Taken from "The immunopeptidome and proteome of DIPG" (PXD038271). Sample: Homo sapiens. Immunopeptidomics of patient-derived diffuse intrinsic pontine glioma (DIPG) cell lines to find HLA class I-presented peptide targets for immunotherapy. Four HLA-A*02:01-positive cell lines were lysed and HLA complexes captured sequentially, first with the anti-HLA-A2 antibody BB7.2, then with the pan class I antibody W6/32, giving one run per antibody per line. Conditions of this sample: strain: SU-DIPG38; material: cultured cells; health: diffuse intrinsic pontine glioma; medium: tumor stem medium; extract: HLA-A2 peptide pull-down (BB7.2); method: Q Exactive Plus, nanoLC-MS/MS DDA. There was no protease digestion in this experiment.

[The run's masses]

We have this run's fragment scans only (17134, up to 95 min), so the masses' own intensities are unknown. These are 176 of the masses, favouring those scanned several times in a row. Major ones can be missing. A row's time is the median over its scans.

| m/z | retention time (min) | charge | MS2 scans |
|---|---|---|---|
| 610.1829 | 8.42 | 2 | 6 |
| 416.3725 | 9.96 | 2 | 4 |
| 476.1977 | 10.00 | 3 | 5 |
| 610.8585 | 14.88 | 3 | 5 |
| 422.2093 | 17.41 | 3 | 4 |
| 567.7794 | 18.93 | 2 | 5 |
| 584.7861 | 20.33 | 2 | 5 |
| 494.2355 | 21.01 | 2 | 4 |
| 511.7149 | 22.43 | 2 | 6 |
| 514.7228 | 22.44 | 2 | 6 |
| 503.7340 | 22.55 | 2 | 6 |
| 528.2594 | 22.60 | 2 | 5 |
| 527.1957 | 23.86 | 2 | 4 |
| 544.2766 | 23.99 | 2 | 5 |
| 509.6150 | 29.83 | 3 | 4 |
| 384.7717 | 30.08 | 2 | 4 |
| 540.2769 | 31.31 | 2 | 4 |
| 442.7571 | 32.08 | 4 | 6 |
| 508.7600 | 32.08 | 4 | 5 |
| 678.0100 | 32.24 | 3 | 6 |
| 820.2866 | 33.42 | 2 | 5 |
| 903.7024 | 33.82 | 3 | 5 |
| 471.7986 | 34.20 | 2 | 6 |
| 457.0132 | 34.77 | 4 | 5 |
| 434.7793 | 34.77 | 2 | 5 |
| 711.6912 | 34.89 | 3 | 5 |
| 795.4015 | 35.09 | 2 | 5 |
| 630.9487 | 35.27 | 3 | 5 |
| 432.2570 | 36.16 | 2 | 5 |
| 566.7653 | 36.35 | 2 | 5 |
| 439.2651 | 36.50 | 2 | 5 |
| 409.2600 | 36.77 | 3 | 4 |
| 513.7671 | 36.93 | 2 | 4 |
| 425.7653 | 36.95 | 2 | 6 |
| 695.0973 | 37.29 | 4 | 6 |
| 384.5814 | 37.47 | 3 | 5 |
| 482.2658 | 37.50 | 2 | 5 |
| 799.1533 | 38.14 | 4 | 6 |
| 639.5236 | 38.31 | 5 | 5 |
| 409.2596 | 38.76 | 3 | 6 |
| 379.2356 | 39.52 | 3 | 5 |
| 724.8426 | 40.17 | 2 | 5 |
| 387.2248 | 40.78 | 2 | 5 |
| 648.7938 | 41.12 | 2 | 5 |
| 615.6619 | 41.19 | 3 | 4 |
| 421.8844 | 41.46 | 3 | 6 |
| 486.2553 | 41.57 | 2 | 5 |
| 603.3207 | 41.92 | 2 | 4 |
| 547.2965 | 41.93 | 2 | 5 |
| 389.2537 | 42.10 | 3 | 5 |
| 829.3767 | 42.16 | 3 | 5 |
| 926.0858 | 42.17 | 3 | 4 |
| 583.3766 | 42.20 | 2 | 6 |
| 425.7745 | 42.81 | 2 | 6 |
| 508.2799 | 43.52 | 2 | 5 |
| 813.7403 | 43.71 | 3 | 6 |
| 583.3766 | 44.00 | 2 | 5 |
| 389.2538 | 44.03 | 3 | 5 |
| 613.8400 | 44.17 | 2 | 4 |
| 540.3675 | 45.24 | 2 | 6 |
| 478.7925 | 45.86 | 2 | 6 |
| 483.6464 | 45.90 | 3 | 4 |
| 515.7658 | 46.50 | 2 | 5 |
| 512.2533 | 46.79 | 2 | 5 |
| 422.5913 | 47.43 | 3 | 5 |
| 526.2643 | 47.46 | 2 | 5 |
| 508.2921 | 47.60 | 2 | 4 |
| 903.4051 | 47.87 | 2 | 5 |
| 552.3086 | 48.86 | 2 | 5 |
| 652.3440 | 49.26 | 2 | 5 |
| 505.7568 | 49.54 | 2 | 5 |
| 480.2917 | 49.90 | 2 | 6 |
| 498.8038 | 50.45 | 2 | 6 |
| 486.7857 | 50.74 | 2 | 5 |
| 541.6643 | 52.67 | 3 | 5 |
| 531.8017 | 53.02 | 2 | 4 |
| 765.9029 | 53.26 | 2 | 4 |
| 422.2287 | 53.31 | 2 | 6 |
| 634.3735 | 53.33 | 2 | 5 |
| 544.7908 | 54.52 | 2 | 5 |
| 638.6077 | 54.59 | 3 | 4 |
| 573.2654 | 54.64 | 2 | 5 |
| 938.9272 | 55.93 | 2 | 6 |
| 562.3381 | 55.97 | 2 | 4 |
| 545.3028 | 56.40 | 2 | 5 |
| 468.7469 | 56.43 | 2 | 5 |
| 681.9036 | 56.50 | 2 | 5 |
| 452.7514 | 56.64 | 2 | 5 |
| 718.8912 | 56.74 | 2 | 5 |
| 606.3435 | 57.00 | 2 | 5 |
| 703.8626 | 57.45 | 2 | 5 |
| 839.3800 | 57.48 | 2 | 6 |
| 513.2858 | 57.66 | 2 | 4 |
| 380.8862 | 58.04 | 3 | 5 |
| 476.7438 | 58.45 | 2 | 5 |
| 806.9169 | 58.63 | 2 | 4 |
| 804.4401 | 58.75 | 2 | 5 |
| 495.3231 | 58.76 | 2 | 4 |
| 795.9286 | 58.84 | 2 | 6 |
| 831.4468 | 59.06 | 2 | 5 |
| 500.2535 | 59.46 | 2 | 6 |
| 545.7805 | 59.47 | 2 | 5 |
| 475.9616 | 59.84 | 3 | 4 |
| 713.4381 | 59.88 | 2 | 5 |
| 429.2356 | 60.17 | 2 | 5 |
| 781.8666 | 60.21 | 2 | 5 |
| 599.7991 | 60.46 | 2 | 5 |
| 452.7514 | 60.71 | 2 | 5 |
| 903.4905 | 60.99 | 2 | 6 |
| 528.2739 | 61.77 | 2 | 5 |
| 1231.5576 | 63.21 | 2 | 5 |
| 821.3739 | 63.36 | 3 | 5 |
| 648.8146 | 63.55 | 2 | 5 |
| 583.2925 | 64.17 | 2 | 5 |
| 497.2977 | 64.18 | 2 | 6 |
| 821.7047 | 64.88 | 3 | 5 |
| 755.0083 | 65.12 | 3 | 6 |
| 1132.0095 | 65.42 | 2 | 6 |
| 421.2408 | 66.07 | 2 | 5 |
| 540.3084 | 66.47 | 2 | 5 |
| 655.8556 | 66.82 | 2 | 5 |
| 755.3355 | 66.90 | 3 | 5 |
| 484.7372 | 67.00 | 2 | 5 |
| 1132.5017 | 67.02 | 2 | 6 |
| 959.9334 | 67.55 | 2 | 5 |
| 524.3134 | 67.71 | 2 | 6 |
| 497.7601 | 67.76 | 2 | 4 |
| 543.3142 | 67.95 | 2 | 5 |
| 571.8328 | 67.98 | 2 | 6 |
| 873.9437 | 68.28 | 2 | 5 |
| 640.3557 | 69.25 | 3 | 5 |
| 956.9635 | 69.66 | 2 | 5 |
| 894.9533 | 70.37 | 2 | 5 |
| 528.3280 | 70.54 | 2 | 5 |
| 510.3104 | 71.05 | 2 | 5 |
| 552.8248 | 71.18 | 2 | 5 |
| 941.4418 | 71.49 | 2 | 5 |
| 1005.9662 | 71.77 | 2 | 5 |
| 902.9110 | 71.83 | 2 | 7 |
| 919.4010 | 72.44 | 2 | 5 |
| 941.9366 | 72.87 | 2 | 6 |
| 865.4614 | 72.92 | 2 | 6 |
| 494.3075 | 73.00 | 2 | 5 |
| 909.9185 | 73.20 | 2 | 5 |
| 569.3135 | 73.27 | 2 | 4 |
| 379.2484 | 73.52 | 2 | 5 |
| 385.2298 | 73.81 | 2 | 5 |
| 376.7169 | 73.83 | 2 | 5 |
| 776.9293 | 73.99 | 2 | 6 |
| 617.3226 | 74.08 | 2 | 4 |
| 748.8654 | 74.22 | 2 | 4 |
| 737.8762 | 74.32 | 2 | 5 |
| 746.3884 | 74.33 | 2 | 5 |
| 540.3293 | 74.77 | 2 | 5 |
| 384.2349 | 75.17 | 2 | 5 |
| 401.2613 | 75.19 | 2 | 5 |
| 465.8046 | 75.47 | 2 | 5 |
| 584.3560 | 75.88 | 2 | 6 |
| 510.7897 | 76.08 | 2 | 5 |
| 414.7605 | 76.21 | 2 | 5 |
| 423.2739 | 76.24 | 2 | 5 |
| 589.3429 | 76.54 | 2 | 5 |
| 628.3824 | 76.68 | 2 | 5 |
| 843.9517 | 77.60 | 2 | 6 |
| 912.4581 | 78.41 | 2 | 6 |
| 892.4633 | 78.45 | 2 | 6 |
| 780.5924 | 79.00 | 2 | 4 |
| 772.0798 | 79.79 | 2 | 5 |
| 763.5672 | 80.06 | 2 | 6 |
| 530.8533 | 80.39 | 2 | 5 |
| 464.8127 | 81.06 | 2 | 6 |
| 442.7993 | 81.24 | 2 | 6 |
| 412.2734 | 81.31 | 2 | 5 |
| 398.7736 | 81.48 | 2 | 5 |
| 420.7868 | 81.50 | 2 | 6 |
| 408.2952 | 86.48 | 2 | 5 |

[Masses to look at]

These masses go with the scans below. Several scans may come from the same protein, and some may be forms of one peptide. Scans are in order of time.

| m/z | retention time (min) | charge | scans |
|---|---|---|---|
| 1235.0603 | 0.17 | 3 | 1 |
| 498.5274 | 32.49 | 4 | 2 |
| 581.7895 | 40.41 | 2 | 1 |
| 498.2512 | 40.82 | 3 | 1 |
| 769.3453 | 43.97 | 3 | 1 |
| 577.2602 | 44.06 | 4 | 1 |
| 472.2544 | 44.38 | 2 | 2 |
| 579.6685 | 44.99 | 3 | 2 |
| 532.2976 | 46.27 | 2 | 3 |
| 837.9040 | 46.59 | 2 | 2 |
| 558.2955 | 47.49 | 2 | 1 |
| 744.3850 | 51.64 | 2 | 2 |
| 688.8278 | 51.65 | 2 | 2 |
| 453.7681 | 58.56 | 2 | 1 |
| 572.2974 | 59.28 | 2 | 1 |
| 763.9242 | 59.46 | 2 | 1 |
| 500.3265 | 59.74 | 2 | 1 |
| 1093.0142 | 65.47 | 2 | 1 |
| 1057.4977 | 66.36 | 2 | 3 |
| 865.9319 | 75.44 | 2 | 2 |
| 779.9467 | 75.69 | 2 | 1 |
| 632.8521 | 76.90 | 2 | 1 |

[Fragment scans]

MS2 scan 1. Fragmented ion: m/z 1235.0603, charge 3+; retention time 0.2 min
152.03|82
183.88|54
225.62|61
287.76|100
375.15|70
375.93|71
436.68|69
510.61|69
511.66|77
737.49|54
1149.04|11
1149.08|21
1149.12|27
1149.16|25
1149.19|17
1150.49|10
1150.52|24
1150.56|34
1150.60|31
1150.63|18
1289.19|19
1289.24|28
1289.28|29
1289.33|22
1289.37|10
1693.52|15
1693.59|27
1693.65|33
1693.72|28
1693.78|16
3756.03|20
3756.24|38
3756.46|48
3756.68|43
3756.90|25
Matches: unassigned

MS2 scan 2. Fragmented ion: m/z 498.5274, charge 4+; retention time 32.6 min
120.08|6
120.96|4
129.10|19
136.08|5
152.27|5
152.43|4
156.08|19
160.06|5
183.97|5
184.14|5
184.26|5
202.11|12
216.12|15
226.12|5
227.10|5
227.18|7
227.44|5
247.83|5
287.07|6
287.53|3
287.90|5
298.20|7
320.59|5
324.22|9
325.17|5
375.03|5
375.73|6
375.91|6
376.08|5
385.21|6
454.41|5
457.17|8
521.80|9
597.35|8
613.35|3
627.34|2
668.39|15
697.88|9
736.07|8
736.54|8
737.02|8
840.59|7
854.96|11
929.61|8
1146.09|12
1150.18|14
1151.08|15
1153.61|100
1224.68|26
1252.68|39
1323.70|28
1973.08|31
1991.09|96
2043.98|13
Matches:
- QRDLDRIAGQVAAANKKH, 90%
Protein: Small ribosomal subunit protein eS19 (RPS19, P39019)
Annotated peaks:
1153.61  b10
1991.09  parent
1252.68  b11
1323.70  b12
1224.68  a11
156.08  y1
668.39  y6
697.88  b13^2
597.35  y5
385.21  b10^3

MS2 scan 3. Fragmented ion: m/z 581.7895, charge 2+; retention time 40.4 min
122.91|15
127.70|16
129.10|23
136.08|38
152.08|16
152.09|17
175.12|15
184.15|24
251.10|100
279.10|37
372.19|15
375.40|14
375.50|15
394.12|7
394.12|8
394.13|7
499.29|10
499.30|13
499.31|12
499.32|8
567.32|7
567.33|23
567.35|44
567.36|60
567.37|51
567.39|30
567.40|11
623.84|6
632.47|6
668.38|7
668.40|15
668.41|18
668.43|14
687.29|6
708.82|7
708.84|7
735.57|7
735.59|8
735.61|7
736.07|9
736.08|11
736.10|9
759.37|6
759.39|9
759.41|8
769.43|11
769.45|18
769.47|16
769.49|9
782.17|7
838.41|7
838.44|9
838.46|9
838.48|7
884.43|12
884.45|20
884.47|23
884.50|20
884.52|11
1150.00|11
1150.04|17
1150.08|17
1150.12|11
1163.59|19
Matches:
- DYDTTPPVVR, 90%
Protein: Complement C3 (C3, Q2UVX4, Bos taurus), a common contaminant
Annotated peaks:
251.10  a2
567.36  y5
136.08  Imm-Y
279.10  b2
884.47  y8
668.41  y6
769.45  y7
175.12  y1
394.12  b3

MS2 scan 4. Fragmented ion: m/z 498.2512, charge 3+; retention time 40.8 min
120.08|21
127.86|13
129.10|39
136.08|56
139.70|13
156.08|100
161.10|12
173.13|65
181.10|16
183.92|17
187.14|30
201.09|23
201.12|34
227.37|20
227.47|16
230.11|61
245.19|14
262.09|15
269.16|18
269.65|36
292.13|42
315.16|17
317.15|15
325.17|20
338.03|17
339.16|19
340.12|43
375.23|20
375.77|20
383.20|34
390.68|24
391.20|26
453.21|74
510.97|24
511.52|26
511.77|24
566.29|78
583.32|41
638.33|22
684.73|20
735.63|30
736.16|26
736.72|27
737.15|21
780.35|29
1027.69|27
Matches:
- SDHLIQTDTVNLH, 99%
Protein: Ras-related protein Rab-9A (RAB9A, P51151)
Annotated peaks:
156.08  y1
566.29  b5
453.21  b4
340.12  b3
583.32  y5
383.20  y3
391.20  y7-18^2
511.77  y9-18^2
339.16  b6-17^2
269.16  y2
315.16  int TVN

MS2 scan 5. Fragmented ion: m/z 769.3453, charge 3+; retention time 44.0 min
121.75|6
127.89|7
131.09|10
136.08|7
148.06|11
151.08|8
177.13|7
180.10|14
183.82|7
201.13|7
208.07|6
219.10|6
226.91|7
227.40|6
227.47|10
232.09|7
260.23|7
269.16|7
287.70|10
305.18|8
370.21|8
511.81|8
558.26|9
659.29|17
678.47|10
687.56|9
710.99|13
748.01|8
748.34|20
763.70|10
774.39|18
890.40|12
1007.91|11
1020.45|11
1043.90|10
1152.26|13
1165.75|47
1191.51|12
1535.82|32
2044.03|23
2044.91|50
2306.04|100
Matches:
- LM[Oxidation]GGKRDPEDSDVFEEDTHL, 90%
Protein: Podocalyxin-like protein 2 (PODXL2, Q9NZ53)
Annotated peaks:
748.34  parent-64^3 iso1
774.39  b7
659.29  b12^2
1191.51  y10
558.26  b10^2
748.01  parent-64^3
370.21  y3
269.16  y2

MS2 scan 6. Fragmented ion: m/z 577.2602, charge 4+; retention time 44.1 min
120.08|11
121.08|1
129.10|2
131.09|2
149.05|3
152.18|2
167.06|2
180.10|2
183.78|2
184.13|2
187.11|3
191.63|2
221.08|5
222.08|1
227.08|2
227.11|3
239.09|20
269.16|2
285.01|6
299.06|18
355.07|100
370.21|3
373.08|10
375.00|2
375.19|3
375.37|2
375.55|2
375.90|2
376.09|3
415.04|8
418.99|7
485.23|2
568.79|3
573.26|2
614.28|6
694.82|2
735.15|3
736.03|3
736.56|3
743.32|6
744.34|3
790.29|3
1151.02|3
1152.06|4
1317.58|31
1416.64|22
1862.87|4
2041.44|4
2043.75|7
Matches:
- LM[Oxidation]GGKRDPEDSDVFEEDTHL, 90%
Protein: Podocalyxin-like protein 2 (PODXL2, Q9NZ53)
Annotated peaks:
1317.58  b12
1416.64  b13
614.28  y5
743.32  y6
370.21  y3
485.23  y4
269.16  y2

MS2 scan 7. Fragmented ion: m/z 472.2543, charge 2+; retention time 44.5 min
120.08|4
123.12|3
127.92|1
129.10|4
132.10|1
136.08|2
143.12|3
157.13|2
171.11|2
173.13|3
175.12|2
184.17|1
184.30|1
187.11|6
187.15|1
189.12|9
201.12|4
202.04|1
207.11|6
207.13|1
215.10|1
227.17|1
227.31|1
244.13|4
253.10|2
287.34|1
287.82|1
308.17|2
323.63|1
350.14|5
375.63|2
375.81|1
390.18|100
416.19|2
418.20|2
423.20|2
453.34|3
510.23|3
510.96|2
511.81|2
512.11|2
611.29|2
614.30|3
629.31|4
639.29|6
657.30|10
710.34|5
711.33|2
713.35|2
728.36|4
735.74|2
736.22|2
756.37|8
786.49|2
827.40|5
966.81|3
Matches:
- AVHDSFVAV-[Amidated], 99%
Protein: Telomere-associated protein RIF1 (RIF1, Q5UIP0)
Annotated peaks:
657.30  b6
756.37  b7
639.29  b6-18
827.40  b8
120.08  Imm-F
629.31  a6
143.12  a2
510.23  b5
423.20  b4
308.17  b3
171.11  b2

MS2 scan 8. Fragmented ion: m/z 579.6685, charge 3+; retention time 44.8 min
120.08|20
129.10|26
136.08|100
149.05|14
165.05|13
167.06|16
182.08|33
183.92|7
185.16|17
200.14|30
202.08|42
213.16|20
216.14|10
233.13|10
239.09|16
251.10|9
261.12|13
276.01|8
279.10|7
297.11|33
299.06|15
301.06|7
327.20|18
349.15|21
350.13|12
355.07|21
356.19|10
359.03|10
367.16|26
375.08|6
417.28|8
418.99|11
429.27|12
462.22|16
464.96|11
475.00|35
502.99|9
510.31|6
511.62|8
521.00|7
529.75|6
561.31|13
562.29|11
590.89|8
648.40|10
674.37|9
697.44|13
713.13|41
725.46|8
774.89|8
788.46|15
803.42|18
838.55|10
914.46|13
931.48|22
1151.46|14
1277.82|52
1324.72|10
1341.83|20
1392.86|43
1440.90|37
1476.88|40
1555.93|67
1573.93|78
Matches:
- YPTIKILKKGQAVDY, 85%
Protein: Protein disulfide-isomerase A4 (PDIA4, P13667)
Annotated peaks:
136.08  Imm-Y
1573.93  y14
1555.93  b14
1476.88  y13
1440.90  b13
182.08  y1
297.11  y2
1341.83  b12
261.12  b2
233.13  a2
356.19  int GQAV
279.10  y2-18

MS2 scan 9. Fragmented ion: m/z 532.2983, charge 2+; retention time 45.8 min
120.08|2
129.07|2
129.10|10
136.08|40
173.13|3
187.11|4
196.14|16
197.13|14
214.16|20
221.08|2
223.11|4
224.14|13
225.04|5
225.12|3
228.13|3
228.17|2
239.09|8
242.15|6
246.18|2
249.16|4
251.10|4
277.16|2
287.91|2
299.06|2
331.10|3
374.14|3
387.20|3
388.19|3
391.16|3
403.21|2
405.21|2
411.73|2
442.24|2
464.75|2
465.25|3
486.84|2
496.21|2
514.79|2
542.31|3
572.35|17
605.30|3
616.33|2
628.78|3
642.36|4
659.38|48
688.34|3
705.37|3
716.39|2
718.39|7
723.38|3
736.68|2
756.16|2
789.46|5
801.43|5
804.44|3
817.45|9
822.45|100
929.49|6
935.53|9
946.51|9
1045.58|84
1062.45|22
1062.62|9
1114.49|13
Matches:
- QLYSGRLQV, 99%
Protein: Chondroitin sulfate proteoglycan 4 (CSPG4, Q6UVK1)
Annotated peaks:
822.45  y7
659.38  y6
136.08  Imm-Y
214.16  a2
572.35  y5
224.14  b2-18
946.51  b8
935.53  y8
929.49  b8-17
242.15  b2
801.43  b7-17
642.36  y6-17
223.11  int YS-28
251.10  int YS
249.16  int LY-28
388.19  b3-17
387.20  b3-18
804.44  y7-18
688.34  b6-17
705.37  b6
225.12  b2-17
228.13  y2-18
277.16  int LY
464.75  b8-18^2
411.73  y7^2
405.21  b3

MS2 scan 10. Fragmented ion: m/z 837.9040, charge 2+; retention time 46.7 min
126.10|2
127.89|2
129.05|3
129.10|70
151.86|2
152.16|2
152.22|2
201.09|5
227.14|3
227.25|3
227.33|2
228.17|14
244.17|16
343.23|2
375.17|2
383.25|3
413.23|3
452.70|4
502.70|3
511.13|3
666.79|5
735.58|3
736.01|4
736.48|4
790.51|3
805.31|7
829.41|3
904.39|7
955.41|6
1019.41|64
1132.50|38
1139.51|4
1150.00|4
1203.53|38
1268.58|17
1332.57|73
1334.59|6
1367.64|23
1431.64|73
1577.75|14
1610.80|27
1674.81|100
Matches:
- [Acetyl]-SREM[Oxidation]QDVDLAEVKP, 99%
Protein: Protein NDRG1 (NDRG1, Q92597)
Annotated peaks:
1674.81  parent
1332.57  b11
1431.64  b12
1019.41  b8
1203.53  b10
1132.50  b9
1367.64  b12-64
1268.58  b11-64
244.17  y2
228.17  int VK
805.31  b6
904.39  b7
201.09  int AE
666.79  b11^2
452.70  b7^2
829.41  parent-17^2
227.14  y2-17
343.23  y3

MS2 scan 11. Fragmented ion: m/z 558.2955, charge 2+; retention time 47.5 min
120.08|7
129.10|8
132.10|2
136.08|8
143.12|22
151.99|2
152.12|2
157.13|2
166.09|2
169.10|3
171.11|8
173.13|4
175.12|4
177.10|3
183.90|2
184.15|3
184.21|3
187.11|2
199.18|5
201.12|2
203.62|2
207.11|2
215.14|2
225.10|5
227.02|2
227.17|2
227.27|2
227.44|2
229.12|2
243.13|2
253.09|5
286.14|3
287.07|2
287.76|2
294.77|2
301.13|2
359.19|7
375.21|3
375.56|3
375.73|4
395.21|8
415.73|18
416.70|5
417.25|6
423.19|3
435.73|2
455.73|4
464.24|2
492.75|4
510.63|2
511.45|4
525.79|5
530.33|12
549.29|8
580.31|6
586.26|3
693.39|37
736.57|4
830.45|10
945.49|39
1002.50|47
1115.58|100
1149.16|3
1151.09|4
Matches:
- GLDHYIERI, 99%
Protein: KN motif and ankyrin repeat domain-containing protein 1 (KANK1, Q14678)
Annotated peaks:
1115.58  parent
945.49  y7
693.39  y5
143.12  a2
415.73  y6^2
530.33  y4
830.45  y6
171.11  b2
549.29  parent-18^2
136.08  Imm-Y
417.25  y3
492.75  b8^2
586.26  b5
286.14  b3
464.24  y7-18^2
132.10  y1

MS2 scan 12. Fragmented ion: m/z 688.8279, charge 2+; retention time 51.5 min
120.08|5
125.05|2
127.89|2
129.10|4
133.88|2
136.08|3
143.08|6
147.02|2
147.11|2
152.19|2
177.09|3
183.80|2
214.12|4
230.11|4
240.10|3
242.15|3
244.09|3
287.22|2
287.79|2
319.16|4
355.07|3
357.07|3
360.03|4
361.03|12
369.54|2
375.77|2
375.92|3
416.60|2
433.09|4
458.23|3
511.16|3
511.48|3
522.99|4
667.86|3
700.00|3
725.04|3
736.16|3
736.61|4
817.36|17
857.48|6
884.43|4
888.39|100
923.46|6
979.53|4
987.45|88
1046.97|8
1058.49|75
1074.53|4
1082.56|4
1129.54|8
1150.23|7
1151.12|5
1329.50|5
Matches:
- [Acetyl]-M[Oxidation]EERAAAAVAAAAS, 90%
Protein: Striatin-4 (STRN4, Q9NRL3)
Annotated peaks:
888.39  b8
987.45  b9
1058.49  b10
817.36  b7
1129.54  b11
923.46  b9-64
143.08  int AA
319.16  y4
230.11  y3-18
214.12  int AAA
242.15  int AAV
177.09  y2

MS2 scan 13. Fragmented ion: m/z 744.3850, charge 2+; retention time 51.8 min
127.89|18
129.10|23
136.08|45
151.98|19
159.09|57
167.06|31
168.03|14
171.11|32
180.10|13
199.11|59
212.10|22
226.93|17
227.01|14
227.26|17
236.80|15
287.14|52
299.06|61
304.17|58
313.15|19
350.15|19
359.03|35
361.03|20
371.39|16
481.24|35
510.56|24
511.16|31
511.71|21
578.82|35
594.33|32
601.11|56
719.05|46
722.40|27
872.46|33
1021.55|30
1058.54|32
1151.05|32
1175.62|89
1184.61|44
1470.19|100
Matches:
- TPNPALKNGQYWV, 99%
Protein: Chondroitin sulfate proteoglycan 4 (CSPG4, Q6UVK1)
Annotated peaks:
1175.62  y10
199.11  b2
304.17  y2
159.09  Imm-W
136.08  Imm-Y
1184.61  b11
481.24  b5
171.11  a2
594.33  b6
1021.55  b10
313.15  b3

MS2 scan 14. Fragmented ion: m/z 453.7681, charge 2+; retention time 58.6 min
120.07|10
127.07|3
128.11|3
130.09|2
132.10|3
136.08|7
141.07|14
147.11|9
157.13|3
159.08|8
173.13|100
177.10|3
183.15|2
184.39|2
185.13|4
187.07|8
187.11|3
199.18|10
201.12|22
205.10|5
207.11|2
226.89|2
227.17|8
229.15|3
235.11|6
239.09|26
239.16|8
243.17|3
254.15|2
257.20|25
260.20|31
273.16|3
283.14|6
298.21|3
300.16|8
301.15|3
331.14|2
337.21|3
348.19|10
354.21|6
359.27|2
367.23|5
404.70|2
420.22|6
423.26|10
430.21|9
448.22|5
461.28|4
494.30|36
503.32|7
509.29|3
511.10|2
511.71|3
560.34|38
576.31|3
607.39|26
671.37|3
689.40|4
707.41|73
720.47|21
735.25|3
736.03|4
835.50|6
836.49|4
Matches:
- ADLIAYLK, 99%
Protein: Cytochrome c (CYCS, P99999)
Annotated peaks:
494.30  y4
260.20  y2
607.39  y5
720.47  y6
348.19  int IAY
423.26  y3
147.11  y1
187.07  b2
159.08  a2
300.16  b3
136.08  Imm-Y
835.50  y7
461.28  int LIAY
298.21  int LIA
243.17  y2-17
130.09  y1-17

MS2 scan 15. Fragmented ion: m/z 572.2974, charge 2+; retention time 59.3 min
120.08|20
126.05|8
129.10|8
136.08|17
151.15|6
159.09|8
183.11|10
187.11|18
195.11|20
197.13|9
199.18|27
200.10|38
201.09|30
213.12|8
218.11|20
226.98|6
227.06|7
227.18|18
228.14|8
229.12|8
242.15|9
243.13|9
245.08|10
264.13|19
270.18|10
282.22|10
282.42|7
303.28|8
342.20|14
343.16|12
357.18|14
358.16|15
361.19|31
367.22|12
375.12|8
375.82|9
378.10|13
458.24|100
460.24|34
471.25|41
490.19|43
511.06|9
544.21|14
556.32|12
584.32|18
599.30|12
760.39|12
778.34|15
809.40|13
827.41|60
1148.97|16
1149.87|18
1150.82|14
Matches:
- ILDEIGADVQA, 99%
Protein: Pyrroline-5-carboxylate reductase 2 (PYCR2, Q96C36)
Annotated peaks:
827.41  b8
471.25  b4
200.10  y2-18
201.09  y2-17
199.18  a2
218.11  y2
584.32  b5
227.18  b2
358.16  int LDE
357.18  int IGAD
342.20  b3
809.40  b8-18
343.16  int DVQ
242.15  int IGA

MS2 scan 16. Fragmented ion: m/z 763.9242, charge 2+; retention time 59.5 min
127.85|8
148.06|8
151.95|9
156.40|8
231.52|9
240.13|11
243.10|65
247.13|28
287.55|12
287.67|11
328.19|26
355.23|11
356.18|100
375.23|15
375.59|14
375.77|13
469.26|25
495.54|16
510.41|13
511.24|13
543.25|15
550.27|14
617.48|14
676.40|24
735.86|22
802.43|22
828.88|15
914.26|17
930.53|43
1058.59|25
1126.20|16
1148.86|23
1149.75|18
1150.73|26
Matches:
- [Acetyl]-AELIQKKLQGEVE, 99%
Protein: Prefoldin subunit 6 (PFDN6, O15212)
Annotated peaks:
356.18  b3
243.10  b2
930.53  y8
247.13  y2
328.19  a3
1058.59  y9
469.26  b4
802.43  y7
543.25  y5-18
355.23  int LIQ
148.06  y1

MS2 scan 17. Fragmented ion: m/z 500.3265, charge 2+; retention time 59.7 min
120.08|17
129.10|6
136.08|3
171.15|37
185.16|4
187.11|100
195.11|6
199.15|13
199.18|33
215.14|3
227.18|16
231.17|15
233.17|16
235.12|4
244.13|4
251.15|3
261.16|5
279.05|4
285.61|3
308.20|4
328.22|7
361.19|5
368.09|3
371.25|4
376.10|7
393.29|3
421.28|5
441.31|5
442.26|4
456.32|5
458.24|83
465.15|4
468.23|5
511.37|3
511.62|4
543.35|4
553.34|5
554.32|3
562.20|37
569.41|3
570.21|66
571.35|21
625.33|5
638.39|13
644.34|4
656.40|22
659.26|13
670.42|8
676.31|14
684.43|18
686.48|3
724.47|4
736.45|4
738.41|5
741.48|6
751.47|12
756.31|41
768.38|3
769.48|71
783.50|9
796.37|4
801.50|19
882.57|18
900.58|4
Matches:
- VVDKTLLLV, 99%
Protein: Uncharacterized protein C11orf24 (C11orf24, Q96F05)
Annotated peaks:
769.48  b7
171.15  a2
656.40  b6
801.50  y7
882.57  b8
231.17  y2
199.15  b2
638.39  b6-18
751.47  b7-18
783.50  y7-18
328.22  int TLL
741.48  a7
456.32  int KTLL
441.31  int TLLL
900.58  y8
442.26  b4
686.48  y6

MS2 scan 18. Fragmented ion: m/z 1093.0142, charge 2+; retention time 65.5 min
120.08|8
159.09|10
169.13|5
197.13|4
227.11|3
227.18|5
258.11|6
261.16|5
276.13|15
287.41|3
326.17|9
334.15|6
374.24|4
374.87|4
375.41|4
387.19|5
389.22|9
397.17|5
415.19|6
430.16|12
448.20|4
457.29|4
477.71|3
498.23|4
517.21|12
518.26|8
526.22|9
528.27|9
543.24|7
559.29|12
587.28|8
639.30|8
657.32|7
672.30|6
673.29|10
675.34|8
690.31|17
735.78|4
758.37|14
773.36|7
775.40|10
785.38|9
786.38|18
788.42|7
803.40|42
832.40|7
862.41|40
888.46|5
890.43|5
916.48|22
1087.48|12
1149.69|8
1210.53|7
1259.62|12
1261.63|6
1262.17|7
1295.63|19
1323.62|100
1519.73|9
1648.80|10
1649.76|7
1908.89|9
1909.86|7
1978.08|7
Matches:
- LSDRSGM[Oxidation]TTGSTLPVEGGFWA, 90%
Protein: L-xylulose reductase (DCXR, Q7Z4W1)
Annotated peaks:
1323.62  b13
862.41  y8
1295.63  a13
276.13  y2
559.29  b5
1259.62  b13-64
159.09  Imm-W
1648.80  b16
326.17  int PVE
1519.73  b15
587.28  int PVEGGF
120.08  Imm-F
1909.86  b19
1210.53  b12
448.20  int RSGM[Oxidation]

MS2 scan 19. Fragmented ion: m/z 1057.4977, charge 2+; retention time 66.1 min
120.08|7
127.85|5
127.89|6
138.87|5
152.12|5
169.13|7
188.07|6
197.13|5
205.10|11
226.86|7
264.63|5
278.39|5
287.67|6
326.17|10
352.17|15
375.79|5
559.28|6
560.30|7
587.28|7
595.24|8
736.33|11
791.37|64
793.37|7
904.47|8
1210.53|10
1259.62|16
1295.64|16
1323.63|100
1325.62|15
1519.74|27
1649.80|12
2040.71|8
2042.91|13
Against scan 18, the neutral mass is about 71.03 Da lighter. Recurring here: scan 18's b5, b12, b13 and b15. Moved by the same mass: that scan's y2 to 205.10 (y1 here), y8 to 791.37 (y7 here).
Matches:
- LSDRSGM[Oxidation]TTGSTLPVEGGFW, 90%
Protein: L-xylulose reductase (DCXR, Q7Z4W1)
Annotated peaks:
1323.63  b13
791.37  y7
1519.74  b15
1259.62  b13-64
352.17  y2
205.10  y1
326.17  int PVE
1210.53  b12
595.24  y5
904.47  y8
587.28  int PVEGGF
120.08  Imm-F
169.13  int PV-28
559.28  b5
197.13  int PV

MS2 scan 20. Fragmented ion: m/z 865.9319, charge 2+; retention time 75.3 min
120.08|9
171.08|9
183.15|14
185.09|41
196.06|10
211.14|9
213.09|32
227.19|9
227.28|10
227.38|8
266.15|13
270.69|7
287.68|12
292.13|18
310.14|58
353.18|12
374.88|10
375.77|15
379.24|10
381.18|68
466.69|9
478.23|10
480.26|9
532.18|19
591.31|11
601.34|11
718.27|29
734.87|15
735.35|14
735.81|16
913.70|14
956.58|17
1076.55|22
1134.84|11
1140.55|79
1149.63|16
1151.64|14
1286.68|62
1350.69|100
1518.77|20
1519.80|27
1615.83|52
Matches:
- DPPAPLPLVIWHGM[Oxidation]GD, 99%
Protein: Palmitoyl-protein thioesterase 1 (PPT1, P50897)
Annotated peaks:
1350.69  y12
1140.55  y10
381.18  b4
1286.68  y12-64
310.14  b3
1615.83  y15
185.09  a2
213.09  b2
718.27  y6
1076.55  y10-64
1518.77  y14
532.18  y5
292.13  b3-18
183.15  int PL-28
266.15  int PPA
353.18  a4
591.31  b6
379.24  int PAPL
478.23  b5
211.14  int PL

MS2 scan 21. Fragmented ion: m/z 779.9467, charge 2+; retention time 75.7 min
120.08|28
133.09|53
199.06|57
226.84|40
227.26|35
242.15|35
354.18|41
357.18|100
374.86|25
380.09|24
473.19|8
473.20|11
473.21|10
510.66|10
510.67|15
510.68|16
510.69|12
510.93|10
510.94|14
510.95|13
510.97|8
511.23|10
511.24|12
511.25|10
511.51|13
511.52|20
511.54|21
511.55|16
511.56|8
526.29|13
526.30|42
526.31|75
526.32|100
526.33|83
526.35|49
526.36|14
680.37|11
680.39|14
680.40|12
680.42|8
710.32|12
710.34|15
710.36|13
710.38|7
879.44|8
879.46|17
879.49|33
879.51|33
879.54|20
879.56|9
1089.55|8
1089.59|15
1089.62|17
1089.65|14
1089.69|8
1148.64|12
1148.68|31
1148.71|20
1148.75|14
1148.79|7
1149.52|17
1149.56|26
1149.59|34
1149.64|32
Matches:
- IQDIPLPGAQPPSIL, 90%
Protein: WW domain-binding protein 11 (WBP11, Q9Y2W2)
Annotated peaks:
526.32  y5
357.18  b3
242.15  b2
879.49  y9
1089.62  y11
680.40  b6

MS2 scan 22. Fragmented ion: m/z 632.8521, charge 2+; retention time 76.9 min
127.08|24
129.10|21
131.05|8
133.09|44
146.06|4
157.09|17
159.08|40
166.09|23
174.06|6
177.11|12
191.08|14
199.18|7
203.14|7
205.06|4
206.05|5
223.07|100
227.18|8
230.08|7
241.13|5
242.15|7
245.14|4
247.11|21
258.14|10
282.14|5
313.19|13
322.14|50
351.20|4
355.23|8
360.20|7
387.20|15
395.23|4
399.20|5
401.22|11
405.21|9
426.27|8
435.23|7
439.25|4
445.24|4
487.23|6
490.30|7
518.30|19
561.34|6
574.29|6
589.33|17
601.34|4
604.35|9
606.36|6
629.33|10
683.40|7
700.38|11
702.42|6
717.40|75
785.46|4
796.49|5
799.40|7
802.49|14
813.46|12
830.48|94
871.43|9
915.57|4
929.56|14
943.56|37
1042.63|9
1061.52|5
Matches:
- [Acetyl]-AKYLAQIIVM[Oxidation]G, 99%
Protein: Mitochondrial import inner membrane translocase subunit TIM16 (PAM16, Q9Y3D7)
Annotated peaks:
223.07  y2
830.48  b7
717.40  b6
322.14  y3
159.08  y2-64
943.56  b8
247.11  int VM[Oxidation]
518.30  b4
589.33  b5
387.20  b3-18
802.49  a7
313.19  int LAQ
813.46  b7-17
258.14  y3-64
1042.63  b9
405.21  b3
227.18  int II
426.27  int LAQI
355.23  int QII
242.15  b2
360.20  int IVM[Oxidation]
683.40  y7-64
199.18  int II-28
435.23  y4
490.30  a4
561.34  a5
915.57  a8
205.06  y2-18

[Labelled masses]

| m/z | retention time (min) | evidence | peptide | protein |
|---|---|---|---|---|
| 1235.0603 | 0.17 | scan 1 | unknown | - |
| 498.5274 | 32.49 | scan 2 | QRDLDRIAGQVAAANKKH | RPS19 |
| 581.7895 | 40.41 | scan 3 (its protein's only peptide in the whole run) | DYDTTPPVVR | C3 of Bos taurus, a contaminant (rests on one peptide) |
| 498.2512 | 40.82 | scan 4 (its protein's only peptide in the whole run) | SDHLIQTDTVNLH | RAB9A (rests on one peptide) |
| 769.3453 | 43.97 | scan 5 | LM[Oxidation]GGKRDPEDSDVFEEDTHL | PODXL2 |
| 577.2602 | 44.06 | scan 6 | LM[Oxidation]GGKRDPEDSDVFEEDTHL | PODXL2 |
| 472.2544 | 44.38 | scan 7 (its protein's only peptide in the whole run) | AVHDSFVAV-[Amidated] | RIF1 (rests on one peptide) |
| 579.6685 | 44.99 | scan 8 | YPTIKILKKGQAVDY | PDIA4 |
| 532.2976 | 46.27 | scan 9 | QLYSGRLQV | CSPG4 |
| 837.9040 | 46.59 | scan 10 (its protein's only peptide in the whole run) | [Acetyl]-SREM[Oxidation]QDVDLAEVKP | NDRG1 (rests on one peptide) |
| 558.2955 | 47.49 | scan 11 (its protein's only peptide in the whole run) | GLDHYIERI | KANK1 (rests on one peptide) |
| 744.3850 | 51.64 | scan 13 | TPNPALKNGQYWV | CSPG4 |
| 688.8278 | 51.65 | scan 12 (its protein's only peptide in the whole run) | [Acetyl]-M[Oxidation]EERAAAAVAAAAS | STRN4 (rests on one peptide) |
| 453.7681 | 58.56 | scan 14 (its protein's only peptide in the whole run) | ADLIAYLK | CYCS (rests on one peptide) |
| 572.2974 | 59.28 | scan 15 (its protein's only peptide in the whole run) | ILDEIGADVQA | PYCR2 (rests on one peptide) |
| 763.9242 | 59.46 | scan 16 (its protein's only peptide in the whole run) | [Acetyl]-AELIQKKLQGEVE | PFDN6 (rests on one peptide) |
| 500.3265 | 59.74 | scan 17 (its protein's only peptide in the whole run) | VVDKTLLLV | C11orf24 (rests on one peptide) |
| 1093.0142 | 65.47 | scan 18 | LSDRSGM[Oxidation]TTGSTLPVEGGFWA | DCXR |
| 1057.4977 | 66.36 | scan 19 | LSDRSGM[Oxidation]TTGSTLPVEGGFW | DCXR |
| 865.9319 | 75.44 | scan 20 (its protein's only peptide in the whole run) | DPPAPLPLVIWHGM[Oxidation]GD | PPT1 (rests on one peptide) |
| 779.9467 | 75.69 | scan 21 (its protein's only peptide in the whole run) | IQDIPLPGAQPPSIL | WBP11 (rests on one peptide) |
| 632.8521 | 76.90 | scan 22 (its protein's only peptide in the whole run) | [Acetyl]-AKYLAQIIVM[Oxidation]G | PAM16 (rests on one peptide) |

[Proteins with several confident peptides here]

- Scans 9 and 13: 2 peptides of Chondroitin sulfate proteoglycan 4 (CSPG4, Q6UVK1). These scans cover residues 77-85 and 2310-2322 of its 2322 residues.
- Scans 18 and 19: 2 peptides of L-xylulose reductase (DCXR, Q7Z4W1). These scans cover residues 223-243 of its 244 residues.